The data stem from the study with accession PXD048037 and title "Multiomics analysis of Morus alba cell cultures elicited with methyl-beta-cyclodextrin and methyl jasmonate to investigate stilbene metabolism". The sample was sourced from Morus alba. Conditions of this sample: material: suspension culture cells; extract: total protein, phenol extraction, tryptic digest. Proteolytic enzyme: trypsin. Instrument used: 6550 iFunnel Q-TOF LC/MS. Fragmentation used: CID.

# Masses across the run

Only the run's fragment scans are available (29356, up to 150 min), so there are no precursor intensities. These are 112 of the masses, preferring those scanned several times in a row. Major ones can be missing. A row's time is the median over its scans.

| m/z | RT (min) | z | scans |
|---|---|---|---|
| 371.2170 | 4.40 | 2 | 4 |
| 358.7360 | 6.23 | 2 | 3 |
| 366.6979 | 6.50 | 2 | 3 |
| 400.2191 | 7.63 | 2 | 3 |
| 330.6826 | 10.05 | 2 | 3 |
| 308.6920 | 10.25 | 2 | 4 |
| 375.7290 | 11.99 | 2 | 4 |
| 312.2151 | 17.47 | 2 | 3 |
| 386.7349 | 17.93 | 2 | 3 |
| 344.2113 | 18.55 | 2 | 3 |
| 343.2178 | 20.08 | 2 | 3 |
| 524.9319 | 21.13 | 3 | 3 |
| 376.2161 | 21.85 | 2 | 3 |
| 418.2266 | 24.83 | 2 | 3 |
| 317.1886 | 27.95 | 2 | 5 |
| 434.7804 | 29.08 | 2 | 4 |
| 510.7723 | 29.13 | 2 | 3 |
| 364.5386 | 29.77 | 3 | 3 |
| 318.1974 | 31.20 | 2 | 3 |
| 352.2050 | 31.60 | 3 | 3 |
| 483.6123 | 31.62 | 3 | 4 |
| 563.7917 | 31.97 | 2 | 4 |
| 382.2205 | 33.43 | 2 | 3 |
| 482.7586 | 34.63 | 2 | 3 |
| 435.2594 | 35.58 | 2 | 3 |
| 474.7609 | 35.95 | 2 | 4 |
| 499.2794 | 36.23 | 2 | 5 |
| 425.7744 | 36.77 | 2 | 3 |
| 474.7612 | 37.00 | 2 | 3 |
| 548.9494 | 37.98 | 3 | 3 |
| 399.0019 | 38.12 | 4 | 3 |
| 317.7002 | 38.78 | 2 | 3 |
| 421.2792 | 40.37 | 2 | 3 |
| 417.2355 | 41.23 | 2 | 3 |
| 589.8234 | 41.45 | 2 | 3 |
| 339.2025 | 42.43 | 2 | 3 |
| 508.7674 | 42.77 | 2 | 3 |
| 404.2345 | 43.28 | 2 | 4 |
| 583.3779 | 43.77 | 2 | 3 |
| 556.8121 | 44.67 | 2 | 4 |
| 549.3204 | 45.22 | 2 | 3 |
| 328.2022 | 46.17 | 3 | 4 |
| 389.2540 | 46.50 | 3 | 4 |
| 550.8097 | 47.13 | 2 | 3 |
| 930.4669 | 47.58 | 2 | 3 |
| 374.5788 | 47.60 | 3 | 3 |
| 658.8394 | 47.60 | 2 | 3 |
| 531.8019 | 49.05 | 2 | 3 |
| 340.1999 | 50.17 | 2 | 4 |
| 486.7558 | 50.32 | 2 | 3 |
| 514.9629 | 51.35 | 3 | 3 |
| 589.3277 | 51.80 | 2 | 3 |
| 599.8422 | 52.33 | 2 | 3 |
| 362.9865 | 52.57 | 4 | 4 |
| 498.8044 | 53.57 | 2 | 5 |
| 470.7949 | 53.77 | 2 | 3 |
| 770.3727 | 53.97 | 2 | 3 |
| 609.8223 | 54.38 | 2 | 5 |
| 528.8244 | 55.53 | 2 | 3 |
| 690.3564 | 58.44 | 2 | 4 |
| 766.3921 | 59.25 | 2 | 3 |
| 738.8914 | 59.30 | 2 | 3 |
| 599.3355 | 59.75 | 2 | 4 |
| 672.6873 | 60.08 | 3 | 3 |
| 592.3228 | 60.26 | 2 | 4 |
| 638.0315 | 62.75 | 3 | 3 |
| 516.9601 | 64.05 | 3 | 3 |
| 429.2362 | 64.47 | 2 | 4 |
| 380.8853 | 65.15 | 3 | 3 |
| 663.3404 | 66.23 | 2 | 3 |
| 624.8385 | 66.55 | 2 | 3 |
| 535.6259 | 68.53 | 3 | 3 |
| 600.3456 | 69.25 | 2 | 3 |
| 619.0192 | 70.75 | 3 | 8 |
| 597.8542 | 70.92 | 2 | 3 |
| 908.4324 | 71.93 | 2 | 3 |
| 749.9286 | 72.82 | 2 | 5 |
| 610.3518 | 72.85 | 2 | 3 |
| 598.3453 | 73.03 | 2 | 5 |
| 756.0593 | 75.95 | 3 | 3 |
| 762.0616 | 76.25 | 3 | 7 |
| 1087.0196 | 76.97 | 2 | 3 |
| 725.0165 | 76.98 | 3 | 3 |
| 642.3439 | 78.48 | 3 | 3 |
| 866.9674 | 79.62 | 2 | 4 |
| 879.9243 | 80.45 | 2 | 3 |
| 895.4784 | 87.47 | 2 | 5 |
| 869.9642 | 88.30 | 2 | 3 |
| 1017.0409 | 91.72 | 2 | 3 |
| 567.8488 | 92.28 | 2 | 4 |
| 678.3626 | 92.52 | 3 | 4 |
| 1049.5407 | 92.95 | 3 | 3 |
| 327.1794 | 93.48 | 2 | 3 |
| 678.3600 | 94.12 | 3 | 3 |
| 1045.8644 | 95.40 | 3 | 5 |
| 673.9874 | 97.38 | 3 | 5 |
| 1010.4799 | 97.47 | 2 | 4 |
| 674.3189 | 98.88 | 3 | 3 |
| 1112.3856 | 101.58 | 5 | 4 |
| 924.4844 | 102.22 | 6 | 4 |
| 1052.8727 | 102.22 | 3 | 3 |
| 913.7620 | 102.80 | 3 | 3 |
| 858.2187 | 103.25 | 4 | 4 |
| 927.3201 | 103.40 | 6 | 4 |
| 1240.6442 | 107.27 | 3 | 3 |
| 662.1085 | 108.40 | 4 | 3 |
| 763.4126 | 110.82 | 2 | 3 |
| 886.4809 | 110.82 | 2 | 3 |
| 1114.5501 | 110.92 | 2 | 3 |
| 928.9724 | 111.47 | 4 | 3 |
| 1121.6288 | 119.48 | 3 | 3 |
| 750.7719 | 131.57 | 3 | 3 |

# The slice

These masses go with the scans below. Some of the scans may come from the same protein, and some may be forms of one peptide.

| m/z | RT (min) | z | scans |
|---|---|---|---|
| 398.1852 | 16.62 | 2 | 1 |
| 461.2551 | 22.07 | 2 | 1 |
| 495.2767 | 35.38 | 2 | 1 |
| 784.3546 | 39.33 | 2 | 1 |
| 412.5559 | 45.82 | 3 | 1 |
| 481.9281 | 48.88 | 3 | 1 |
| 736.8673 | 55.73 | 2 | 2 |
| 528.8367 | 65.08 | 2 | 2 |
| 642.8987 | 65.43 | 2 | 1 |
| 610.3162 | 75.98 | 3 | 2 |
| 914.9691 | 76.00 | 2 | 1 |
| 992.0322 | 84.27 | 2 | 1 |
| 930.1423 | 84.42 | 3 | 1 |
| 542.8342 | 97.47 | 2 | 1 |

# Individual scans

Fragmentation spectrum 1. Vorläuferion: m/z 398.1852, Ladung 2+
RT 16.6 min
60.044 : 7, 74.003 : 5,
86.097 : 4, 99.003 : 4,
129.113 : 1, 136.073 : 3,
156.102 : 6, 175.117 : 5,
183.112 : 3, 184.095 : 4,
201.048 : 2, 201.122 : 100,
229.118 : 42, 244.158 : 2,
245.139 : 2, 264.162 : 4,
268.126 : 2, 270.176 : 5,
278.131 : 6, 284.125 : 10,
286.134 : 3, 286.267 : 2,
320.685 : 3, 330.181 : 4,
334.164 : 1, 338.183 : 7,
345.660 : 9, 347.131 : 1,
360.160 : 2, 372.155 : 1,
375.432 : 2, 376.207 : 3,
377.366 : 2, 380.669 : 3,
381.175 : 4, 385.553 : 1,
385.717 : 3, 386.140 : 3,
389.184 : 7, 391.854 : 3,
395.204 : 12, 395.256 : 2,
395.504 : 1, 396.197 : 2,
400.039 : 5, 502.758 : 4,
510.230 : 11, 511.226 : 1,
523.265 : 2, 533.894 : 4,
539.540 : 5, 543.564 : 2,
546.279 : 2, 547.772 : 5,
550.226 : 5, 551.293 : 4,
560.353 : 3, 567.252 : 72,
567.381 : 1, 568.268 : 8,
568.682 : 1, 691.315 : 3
Peaks accounted for: imm(L/I) at 86.097; imm(R) at 129.113; imm(Y) at 136.073; y1 at 175.117; a2 at 201.122; b2 at 229.118; b3-H2O at 268.126; y5++ at 284.125; y2 at 338.183; parent-H2O++ at 389.184; y3 at 395.204; y4 at 510.230; y5-NH3 at 550.226; y5 at 567.252
Candidate: DLGDGYR (confidence 95%)
Source protein: Uncharacterized protein (L484_013688, W9R1H4, Morus notabilis)

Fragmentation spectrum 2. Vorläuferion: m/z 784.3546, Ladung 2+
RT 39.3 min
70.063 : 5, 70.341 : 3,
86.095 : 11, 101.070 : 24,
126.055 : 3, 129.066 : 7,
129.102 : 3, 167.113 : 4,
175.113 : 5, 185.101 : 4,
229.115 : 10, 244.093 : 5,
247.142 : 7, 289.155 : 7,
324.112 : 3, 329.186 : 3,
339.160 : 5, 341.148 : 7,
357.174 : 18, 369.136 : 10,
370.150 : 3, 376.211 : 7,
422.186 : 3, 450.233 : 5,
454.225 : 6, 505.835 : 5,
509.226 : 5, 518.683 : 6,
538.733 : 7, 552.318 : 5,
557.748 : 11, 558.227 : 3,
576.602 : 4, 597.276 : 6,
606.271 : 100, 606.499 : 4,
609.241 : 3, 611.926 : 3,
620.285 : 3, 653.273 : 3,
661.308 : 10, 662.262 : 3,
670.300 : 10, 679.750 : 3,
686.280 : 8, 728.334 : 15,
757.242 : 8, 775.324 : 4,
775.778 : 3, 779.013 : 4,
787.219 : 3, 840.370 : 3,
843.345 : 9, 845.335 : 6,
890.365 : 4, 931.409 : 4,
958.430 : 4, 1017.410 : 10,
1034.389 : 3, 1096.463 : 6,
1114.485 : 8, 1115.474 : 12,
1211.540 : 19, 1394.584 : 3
Peaks accounted for: imm(P) at 70.063; imm(L/I) at 86.095; imm(Q) at 101.070; b2 at 229.115; int DQ at 244.093; a3 at 329.186; b3-H2O at 339.160; int DQP at 341.148; b3 at 357.174; y6++ at 422.186; b4 at 454.225; y8++ at 509.226; y9++ at 557.748; y10-H2O++ at 597.276; y10++ at 606.271; y11++ at 670.300; y5 at 728.334; b8 at 840.370; y8 at 1017.410; y9-H2O at 1096.463; y9 at 1114.485; y10 at 1211.540
Candidate: LDQPPSSDYFENR (confidence 99%)
Source protein: Uncharacterized protein (L484_013688, W9R1H4, Morus notabilis)

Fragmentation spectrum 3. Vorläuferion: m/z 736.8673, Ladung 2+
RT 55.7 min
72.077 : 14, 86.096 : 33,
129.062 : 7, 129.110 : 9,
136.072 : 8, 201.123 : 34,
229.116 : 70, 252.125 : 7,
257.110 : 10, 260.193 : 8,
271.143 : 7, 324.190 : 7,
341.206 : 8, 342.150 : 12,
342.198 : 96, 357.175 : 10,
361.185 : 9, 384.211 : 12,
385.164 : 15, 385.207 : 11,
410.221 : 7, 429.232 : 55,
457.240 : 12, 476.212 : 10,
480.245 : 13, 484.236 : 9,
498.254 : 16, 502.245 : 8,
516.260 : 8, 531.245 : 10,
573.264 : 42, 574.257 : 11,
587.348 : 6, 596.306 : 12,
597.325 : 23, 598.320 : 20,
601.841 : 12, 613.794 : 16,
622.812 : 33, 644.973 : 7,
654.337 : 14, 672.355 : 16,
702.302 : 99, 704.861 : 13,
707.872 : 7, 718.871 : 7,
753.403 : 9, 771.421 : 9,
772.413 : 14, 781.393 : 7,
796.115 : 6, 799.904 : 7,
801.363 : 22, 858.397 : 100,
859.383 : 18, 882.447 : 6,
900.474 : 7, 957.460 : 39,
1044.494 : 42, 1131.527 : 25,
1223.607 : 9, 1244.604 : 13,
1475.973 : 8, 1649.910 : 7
Peaks accounted for: imm(L/I) at 86.096; a2 at 201.123; b2 at 229.116; b3-H2O at 324.190; b3 at 342.198; y3 at 361.185; int VGVE at 385.207; b4 at 429.232; y4 at 476.212; b5-H2O at 498.254; b5 at 516.260; y5 at 573.264; b6-H2O at 597.325; y12-H2O++ at 613.794; y12++ at 622.812; b7-H2O at 654.337; b7 at 672.355; y6 at 702.302; b8-H2O at 753.403; b8 at 771.421; y7 at 801.363; y8 at 858.397; b9-H2O at 882.447; b9 at 900.474; y9 at 957.460; y10 at 1044.494; y11 at 1131.527; y12 at 1244.604
Candidate: DILSSVGVEPDEGR (confidence 99%)
Source protein: 60S acidic ribosomal protein P2B (L484_009000, W9QTA2, Morus notabilis)

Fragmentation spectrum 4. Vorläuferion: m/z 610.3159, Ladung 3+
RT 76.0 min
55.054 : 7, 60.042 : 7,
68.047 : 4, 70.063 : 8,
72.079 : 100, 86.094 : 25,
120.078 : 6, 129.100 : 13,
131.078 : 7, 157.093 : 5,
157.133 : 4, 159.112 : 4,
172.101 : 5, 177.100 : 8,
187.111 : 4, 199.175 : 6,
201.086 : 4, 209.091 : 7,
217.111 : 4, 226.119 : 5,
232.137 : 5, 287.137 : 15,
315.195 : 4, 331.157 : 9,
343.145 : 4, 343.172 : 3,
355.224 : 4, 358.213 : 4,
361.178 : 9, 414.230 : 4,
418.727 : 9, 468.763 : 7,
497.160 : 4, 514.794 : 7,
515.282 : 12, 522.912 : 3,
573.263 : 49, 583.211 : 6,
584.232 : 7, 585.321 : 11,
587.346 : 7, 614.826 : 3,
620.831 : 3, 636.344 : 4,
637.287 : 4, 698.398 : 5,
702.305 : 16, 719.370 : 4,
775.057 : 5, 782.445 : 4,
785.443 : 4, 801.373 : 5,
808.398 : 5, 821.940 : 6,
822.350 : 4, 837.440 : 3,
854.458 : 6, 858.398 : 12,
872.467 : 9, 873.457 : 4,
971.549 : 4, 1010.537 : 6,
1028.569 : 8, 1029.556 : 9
Compared with scan 3, the neutral mass is about 356.21 Da heavier. Shared peaks include that scan's y3, y5, y6, y7 and y8. Moved by the same mass: that scan's b2 to 585.321 (b5 here), b3 to 698.398 (b6 here), b4 to 785.443 (b7 here), b5 to 872.467 (b8 here), b7 to 1028.569 (b10 here).
Peaks accounted for: imm(P) at 70.063; imm(V) at 72.079; imm(L/I) at 86.094; y2 at 232.137; y5++ at 287.137; y6-NH3++ at 343.145; y3-H2O at 343.172; y3 at 361.178; b10++ at 514.794; y5 at 573.263; b5 at 585.321; b6 at 698.398; y6 at 702.305; b7 at 785.443; y7 at 801.373; b8-H2O at 854.458; y8 at 858.398; b8 at 872.467; b9 at 971.549; b10-H2O at 1010.537; b10 at 1028.569
Candidate: DLKDILSSVGVEPDEGR (confidence 99%)
Source protein: 60S acidic ribosomal protein P2B (L484_009000, W9QTA2, Morus notabilis)

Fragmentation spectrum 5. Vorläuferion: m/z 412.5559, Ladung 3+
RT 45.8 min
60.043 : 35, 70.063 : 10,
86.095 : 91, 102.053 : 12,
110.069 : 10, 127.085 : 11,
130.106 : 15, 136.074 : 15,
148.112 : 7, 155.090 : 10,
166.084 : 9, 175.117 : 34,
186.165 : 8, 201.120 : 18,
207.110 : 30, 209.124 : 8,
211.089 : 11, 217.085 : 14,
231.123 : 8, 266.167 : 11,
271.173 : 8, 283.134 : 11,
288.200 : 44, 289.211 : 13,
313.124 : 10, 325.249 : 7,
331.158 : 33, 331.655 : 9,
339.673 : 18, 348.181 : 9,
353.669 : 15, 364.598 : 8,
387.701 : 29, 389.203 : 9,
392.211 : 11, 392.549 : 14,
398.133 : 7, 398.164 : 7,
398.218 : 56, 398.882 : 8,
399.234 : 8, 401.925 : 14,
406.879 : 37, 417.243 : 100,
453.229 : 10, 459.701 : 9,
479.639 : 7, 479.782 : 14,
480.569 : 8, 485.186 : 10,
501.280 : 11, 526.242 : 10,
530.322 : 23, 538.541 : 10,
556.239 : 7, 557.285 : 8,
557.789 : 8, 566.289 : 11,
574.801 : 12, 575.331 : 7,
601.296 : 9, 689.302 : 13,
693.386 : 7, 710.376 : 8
Peaks accounted for: a1 at 60.043; imm(L/I) at 86.095; imm(E) at 102.053; imm(H) at 110.069; imm(Y) at 136.074; y1 at 175.117; a2 at 207.110; y3++ at 209.124; y2-NH3 at 271.173; y2 at 288.200; b5++ at 353.669; y3-H2O at 399.234; parent-NH3+++ at 406.879; y3 at 417.243; y7++ at 501.280; b4-NH3 at 526.242; y4 at 530.322; y8-NH3++ at 566.289; y8++ at 574.801; b5-NH3 at 689.302; y5 at 693.386
Candidate: SFHK(+43.01)YLEIR (confidence 85%); or anything else (confidence 15%)
Source protein: Mitochondrial glycoprotein (L484_009891, W9S1Z5, Morus notabilis)

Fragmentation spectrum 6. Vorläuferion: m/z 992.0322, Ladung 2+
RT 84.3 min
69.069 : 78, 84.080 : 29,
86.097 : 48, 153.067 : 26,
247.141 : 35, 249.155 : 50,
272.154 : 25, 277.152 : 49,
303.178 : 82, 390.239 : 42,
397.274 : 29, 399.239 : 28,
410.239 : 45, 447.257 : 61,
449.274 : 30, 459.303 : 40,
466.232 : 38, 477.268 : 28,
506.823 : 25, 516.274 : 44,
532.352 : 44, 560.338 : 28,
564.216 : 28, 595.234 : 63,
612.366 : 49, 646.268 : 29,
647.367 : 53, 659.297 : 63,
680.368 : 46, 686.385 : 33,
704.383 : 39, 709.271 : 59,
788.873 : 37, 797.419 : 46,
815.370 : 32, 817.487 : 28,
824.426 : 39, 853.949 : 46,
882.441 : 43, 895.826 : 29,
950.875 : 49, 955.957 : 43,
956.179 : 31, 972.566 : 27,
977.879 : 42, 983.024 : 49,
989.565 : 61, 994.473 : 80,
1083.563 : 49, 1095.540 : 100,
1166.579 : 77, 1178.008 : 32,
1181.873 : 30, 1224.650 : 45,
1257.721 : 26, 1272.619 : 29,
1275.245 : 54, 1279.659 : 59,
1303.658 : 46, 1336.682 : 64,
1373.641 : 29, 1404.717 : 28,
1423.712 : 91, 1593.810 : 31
Peaks accounted for: imm(L/I) at 86.097; b2 at 277.152; y2 at 303.178; b3 at 390.239; b4 at 447.257; y3 at 466.232; b5 at 560.338; b6 at 647.367; y5 at 680.368; b7-H2O at 686.385; y15++ at 797.419; b8 at 817.487; y16++ at 853.949; parent-H2O++ at 983.024; b10 at 989.565; y9 at 1095.540; y10 at 1166.579; y11 at 1279.659; y12 at 1336.682; b14 at 1404.717; y13 at 1423.712; y15 at 1593.810
Candidate: LYLGLSGLATDAQTLYQR (confidence 99%)
Source protein: Proteasome subunit beta type-3-A (L484_013374, W9QYY7, Morus notabilis)

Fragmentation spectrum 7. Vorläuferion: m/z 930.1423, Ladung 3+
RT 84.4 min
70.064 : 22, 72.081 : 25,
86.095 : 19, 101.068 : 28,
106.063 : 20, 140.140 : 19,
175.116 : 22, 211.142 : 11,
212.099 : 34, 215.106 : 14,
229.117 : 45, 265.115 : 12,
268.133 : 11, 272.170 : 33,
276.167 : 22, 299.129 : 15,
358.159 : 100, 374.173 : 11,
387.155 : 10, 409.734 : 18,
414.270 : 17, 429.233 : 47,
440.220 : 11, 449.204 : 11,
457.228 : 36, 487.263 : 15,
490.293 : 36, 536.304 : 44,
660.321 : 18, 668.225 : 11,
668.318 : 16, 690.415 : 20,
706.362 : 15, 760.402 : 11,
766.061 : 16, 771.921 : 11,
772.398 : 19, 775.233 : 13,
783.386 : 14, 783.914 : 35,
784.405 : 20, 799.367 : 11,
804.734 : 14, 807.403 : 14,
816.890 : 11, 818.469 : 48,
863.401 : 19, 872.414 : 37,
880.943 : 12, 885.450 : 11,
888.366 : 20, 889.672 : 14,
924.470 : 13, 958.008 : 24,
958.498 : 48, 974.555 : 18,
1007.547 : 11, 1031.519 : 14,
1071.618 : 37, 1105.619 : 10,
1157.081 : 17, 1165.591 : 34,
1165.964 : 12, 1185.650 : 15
Peaks accounted for: imm(P) at 70.064; imm(V) at 72.081; imm(L/I) at 86.095; y1 at 175.116; b2 at 229.117; y2 at 276.167; b3 at 358.159; y7++ at 409.734; a4 at 429.233; b4 at 457.228; y4 at 490.293; y10++ at 536.304; b6 at 668.318; y6 at 690.415; y13-NH3++ at 706.362; y7 at 818.469; b8 at 872.414; y17++ at 958.008; y9 at 974.555; y18++ at 1031.519; y10 at 1071.618; y21-NH3++ at 1157.081; y21++ at 1165.591; y11 at 1185.650
Candidate: VEEVPNGFPFEIQDNPGVQTVTLTR isolated at M+2 (confidence 99%)
Source protein: Mitochondrial glycoprotein (L484_009891, W9S1Z5, Morus notabilis)

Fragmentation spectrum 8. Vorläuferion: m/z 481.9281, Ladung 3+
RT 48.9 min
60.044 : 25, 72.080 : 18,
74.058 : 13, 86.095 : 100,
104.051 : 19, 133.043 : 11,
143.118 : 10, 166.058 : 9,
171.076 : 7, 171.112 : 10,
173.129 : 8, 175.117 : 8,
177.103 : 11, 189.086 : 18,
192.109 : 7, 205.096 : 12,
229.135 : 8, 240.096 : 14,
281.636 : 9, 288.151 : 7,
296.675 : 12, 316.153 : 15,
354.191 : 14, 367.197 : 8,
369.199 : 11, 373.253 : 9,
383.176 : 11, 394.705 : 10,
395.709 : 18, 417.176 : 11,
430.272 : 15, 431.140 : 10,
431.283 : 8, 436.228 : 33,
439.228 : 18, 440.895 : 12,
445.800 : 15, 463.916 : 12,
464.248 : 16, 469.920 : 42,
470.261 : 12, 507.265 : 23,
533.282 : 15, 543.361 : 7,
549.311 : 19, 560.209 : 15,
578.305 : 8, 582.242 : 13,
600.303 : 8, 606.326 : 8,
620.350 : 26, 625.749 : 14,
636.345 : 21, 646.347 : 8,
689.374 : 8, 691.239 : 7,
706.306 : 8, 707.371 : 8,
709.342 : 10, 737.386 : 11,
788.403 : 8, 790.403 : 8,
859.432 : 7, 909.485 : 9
Peaks accounted for: imm(S) at 60.044; imm(V) at 72.080; imm(L/I) at 86.095; y1 at 175.117; b7++ at 354.191; y6++ at 369.199; b8-H2O++ at 395.709; y3 at 436.228; b9-H2O++ at 439.228; b5 at 507.265; y4 at 549.311; b6 at 620.350; y5 at 636.345; b7-H2O at 689.374; b7 at 707.371; y6 at 737.386; b8-H2O at 790.403
Candidate: VHNVGISTSLNFR (confidence 99%)
Source protein: Monocopper oxidase-like protein SKU5 (L484_015855, W9S2S2, Morus notabilis)

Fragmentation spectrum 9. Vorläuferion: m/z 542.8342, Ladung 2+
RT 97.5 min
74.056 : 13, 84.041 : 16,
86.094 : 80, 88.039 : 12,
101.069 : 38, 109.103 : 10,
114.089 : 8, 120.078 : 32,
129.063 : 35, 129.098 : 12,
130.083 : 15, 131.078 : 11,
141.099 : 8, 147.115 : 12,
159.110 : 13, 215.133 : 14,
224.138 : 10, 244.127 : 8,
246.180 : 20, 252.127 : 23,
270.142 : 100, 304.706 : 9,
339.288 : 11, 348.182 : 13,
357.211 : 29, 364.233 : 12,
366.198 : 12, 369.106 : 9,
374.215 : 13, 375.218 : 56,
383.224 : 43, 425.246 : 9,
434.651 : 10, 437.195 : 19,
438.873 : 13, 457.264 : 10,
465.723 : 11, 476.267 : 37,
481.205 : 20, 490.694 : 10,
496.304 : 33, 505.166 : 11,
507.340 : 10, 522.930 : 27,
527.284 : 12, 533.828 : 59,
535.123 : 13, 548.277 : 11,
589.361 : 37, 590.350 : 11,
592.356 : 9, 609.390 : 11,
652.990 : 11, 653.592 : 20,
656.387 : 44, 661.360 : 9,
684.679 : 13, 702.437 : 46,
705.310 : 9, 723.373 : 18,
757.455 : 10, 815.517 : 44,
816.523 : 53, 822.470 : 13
Peaks accounted for: imm(L/I) at 86.094; imm(Q) at 101.069; a1 at 114.089; y1-NH3 at 130.083; y1 at 147.115; y2 at 246.180; b2-H2O at 252.127; b2 at 270.142; y3-H2O at 357.211; b3-NH3 at 366.198; y3 at 375.218; b3 at 383.224; int LLTE at 457.264; y4 at 476.267; b4 at 496.304; parent-H2O++ at 533.828; y5 at 589.361; b5-NH3 at 592.356; b5 at 609.390; y6 at 702.437; y7 at 815.517; b7-NH3 at 822.470
Candidate: (+27.99)-IQLLLTEVK (confidence 90%)
Source protein: 60S acidic ribosomal protein P2B (L484_009000, W9QTA2, Morus notabilis)

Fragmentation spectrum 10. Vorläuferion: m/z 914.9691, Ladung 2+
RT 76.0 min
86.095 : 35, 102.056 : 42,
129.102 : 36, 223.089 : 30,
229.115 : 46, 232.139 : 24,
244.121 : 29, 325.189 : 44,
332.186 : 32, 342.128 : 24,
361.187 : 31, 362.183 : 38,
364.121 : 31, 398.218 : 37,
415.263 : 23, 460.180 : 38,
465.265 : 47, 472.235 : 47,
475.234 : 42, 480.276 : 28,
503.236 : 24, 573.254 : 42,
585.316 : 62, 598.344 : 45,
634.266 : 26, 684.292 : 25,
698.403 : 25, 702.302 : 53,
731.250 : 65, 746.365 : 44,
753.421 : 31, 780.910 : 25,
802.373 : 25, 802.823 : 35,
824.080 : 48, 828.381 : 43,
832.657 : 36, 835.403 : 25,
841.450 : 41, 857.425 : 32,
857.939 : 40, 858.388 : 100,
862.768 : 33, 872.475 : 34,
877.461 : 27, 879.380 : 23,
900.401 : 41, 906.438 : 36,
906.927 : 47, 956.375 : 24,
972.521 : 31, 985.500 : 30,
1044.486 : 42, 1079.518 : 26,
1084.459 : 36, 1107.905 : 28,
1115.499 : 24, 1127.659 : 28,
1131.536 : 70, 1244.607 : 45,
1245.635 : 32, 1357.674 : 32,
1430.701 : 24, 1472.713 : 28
The same neutral mass as scan 4, at another charge and at about the same time. The peaks in common include that scan's b5, b6, b8, y2, y3, y5, y6 and y8.
Peaks accounted for: imm(L/I) at 86.095; imm(E) at 102.056; b2 at 229.115; y2 at 232.139; int EPD at 342.128; y3 at 361.187; b4 at 472.235; y5 at 573.254; b5 at 585.316; y6-H2O at 684.292; b6 at 698.403; y6 at 702.302; y8 at 858.388; b8 at 872.475; parent-NH3++ at 906.438; y10 at 1044.486; y11 at 1131.536; y12 at 1244.607; y13 at 1357.674; y14 at 1472.713
Candidate: DLKDILSSVGVEPDEGR (confidence 99%)
Source protein: 60S acidic ribosomal protein P2B (L484_009000, W9QTA2, Morus notabilis)

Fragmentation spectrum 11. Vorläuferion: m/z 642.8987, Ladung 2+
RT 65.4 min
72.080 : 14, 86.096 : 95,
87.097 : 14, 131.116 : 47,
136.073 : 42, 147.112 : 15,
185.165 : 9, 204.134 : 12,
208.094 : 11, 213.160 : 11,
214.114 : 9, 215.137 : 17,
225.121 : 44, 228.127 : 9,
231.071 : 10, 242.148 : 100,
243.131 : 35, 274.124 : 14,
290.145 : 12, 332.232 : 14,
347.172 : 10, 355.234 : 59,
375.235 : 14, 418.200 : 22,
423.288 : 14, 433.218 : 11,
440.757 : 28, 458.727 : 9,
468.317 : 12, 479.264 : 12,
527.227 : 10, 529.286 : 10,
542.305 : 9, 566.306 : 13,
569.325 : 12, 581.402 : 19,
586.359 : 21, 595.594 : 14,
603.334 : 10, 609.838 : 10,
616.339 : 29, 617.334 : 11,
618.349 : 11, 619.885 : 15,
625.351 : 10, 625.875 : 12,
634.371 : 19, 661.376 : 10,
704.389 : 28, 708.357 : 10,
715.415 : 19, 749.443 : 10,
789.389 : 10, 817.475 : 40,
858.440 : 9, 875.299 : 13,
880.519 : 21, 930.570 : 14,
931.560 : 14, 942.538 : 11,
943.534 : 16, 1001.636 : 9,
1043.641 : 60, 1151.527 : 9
Peaks accounted for: imm(V) at 72.080; imm(L/I) at 86.096; y1 at 147.112; y2 at 204.134; int LT at 215.137; b2-NH3 at 225.121; b2 at 242.148; b3 at 355.234; y3 at 375.235; b4 at 468.317; b5 at 581.402; y10++ at 586.359; y6 at 704.389; y7 at 817.475; y8 at 930.570; y9 at 1043.641
Candidate: IQLLLTEVK(+43.01)GK (confidence 90%)
Source protein: 60S acidic ribosomal protein P2B (L484_009000, W9QTA2, Morus notabilis)

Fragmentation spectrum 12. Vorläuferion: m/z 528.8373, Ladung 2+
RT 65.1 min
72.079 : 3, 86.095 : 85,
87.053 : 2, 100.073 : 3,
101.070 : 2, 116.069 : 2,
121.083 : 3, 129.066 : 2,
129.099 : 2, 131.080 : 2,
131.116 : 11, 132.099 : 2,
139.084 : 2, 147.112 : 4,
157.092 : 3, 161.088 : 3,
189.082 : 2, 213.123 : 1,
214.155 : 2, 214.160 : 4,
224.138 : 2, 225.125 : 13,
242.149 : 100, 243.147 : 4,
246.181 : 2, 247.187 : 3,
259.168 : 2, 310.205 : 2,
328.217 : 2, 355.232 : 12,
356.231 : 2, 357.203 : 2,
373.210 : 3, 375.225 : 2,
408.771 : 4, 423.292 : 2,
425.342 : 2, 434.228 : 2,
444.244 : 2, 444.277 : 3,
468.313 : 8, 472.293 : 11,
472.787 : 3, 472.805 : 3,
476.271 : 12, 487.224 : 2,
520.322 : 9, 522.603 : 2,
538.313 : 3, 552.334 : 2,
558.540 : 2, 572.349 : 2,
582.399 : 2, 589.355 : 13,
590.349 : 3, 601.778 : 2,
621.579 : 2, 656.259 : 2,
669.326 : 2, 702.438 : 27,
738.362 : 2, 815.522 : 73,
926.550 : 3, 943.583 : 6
Relative to scan 9, the neutral mass is about 27.99 Da lighter. Shared peaks include scan 9's y1, y2, y3, y4, y5, y6 and y7. Shifted by that mass: scan 9's b2 to 242.149, b3 to 355.232, b4 to 468.313.
Peaks accounted for: imm(V) at 72.079; imm(L/I) at 86.095; imm(Q) at 101.070; y1 at 147.112; a2 at 214.155; b2-H2O at 224.138; b2-NH3 at 225.125; b2 at 242.149; y2 at 246.181; b3 at 355.232; y3 at 375.225; b4 at 468.313; y8++ at 472.293; y4 at 476.271; parent-NH3++ at 520.322; y5 at 589.355; y6 at 702.438; y7 at 815.522; y8-NH3 at 926.550; y8 at 943.583
Candidate: IQLLLTEVK (confidence 99%)
Source protein: 60S acidic ribosomal protein P2B (L484_009000, W9QTA2, Morus notabilis)

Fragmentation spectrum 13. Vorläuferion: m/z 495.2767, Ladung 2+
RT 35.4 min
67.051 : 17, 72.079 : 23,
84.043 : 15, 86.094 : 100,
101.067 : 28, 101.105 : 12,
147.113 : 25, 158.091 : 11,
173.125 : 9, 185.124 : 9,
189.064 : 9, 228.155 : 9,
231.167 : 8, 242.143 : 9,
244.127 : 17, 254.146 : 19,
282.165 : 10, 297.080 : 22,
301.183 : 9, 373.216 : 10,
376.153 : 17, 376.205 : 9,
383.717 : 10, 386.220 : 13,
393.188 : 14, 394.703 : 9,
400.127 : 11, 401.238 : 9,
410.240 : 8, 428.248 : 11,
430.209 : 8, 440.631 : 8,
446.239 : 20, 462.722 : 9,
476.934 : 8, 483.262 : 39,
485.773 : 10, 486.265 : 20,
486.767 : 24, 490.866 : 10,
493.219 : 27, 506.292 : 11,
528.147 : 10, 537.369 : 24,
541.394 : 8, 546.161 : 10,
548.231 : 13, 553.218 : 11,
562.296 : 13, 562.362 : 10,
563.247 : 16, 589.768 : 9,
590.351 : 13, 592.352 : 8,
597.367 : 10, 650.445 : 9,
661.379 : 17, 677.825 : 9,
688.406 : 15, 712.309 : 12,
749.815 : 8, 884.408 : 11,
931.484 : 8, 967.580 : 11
Peaks accounted for: imm(V) at 72.079; imm(L/I) at 86.094; y1 at 147.113; y2-NH3 at 244.127; b5-H2O at 410.240; b5 at 428.248; parent-H2O++ at 486.265; parent-NH3++ at 486.767; y5 at 562.296; y6 at 661.379
Candidate: GSAIVVMANK (confidence 90%)
Source protein: DnaJ homolog subfamily C member 17 (L484_006063, W9QWU0, Morus notabilis)

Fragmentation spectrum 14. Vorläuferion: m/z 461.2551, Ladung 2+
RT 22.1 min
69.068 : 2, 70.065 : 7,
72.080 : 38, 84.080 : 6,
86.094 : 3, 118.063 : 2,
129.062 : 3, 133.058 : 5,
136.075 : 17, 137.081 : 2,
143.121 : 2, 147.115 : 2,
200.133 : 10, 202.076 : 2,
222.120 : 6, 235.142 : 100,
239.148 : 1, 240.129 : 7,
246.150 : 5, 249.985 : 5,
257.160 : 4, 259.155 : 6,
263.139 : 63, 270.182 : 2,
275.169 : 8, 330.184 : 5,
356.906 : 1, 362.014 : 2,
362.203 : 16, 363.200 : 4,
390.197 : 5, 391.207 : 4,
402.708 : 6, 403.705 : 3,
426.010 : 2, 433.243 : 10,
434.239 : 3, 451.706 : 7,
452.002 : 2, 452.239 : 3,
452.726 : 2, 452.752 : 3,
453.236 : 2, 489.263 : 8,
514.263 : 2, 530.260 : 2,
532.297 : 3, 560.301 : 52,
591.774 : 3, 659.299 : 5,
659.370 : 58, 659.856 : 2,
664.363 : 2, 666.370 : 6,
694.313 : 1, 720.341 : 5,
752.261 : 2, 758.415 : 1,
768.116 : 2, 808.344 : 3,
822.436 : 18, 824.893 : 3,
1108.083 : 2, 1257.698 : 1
Peaks accounted for: imm(V) at 72.080; imm(K-NH3) at 84.080; imm(L/I) at 86.094; imm(Y) at 136.075; y1 at 147.115; a2 at 235.142; y2-H2O at 257.160; b2 at 263.139; y2 at 275.169; y6++ at 330.184; y7-H2O++ at 402.708; b4 at 433.243; y4 at 489.263; b5-H2O at 530.260; y6 at 659.370; y7 at 822.436
Candidate: VYGLDVQK (confidence 90%)
Source protein: rRNA methylase YtqB (L484_018376, W9QGH2, Morus notabilis)

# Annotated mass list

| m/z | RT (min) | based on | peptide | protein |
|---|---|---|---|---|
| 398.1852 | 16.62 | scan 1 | DLGDGYR | Uncharacterized protein (W9R1H4) |
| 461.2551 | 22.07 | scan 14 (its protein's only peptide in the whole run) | VYGLDVQK | rRNA methylase YtqB (W9QGH2) (rests on one peptide) |
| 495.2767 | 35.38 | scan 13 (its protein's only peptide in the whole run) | GSAIVVMANK | DnaJ homolog subfamily C member 17 (W9QWU0) (rests on one peptide) |
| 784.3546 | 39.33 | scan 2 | LDQPPSSDYFENR | Uncharacterized protein (W9R1H4) |
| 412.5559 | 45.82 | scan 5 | SFHK(+43.01)YLEIR | Mitochondrial glycoprotein (W9S1Z5) |
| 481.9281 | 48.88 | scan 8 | VHNVGISTSLNFR | Monocopper oxidase-like protein SKU5 (W9S2S2) |
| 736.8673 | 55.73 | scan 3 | DILSSVGVEPDEGR | 60S acidic ribosomal protein P2B (W9QTA2) |
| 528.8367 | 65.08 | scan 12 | IQLLLTEVK | 60S acidic ribosomal protein P2B (W9QTA2) |
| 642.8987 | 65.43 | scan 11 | IQLLLTEVK(+43.01)GK | 60S acidic ribosomal protein P2B (W9QTA2) |
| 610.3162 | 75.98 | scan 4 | DLKDILSSVGVEPDEGR | 60S acidic ribosomal protein P2B (W9QTA2) |
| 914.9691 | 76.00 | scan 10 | DLKDILSSVGVEPDEGR | 60S acidic ribosomal protein P2B (W9QTA2) |
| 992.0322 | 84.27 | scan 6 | LYLGLSGLATDAQTLYQR | Proteasome subunit beta type-3-A (W9QYY7) |
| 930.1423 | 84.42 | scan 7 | VEEVPNGFPFEIQDNPGVQTVTLTR isolated at M+2 | Mitochondrial glycoprotein (W9S1Z5) |
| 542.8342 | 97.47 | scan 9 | (+27.99)-IQLLLTEVK | 60S acidic ribosomal protein P2B (W9QTA2) |

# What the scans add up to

- Scans 1 and 2: 2 peptides of Uncharacterized protein (L484_013688, W9R1H4, Morus notabilis). These scans cover residues 104-116 and 302-308 of its 362 residues.
- Scans 3, 4, 9, 10, 11 and 12: 4 peptides of 60S acidic ribosomal protein P2B (L484_009000, W9QTA2, Morus notabilis). These scans cover residues 22-49 of its 116 residues.
- Scans 5 and 7: 2 peptides of Mitochondrial glycoprotein (L484_009891, W9S1Z5, Morus notabilis). These scans cover residues 94-118 and 215-223 of its 258 residues.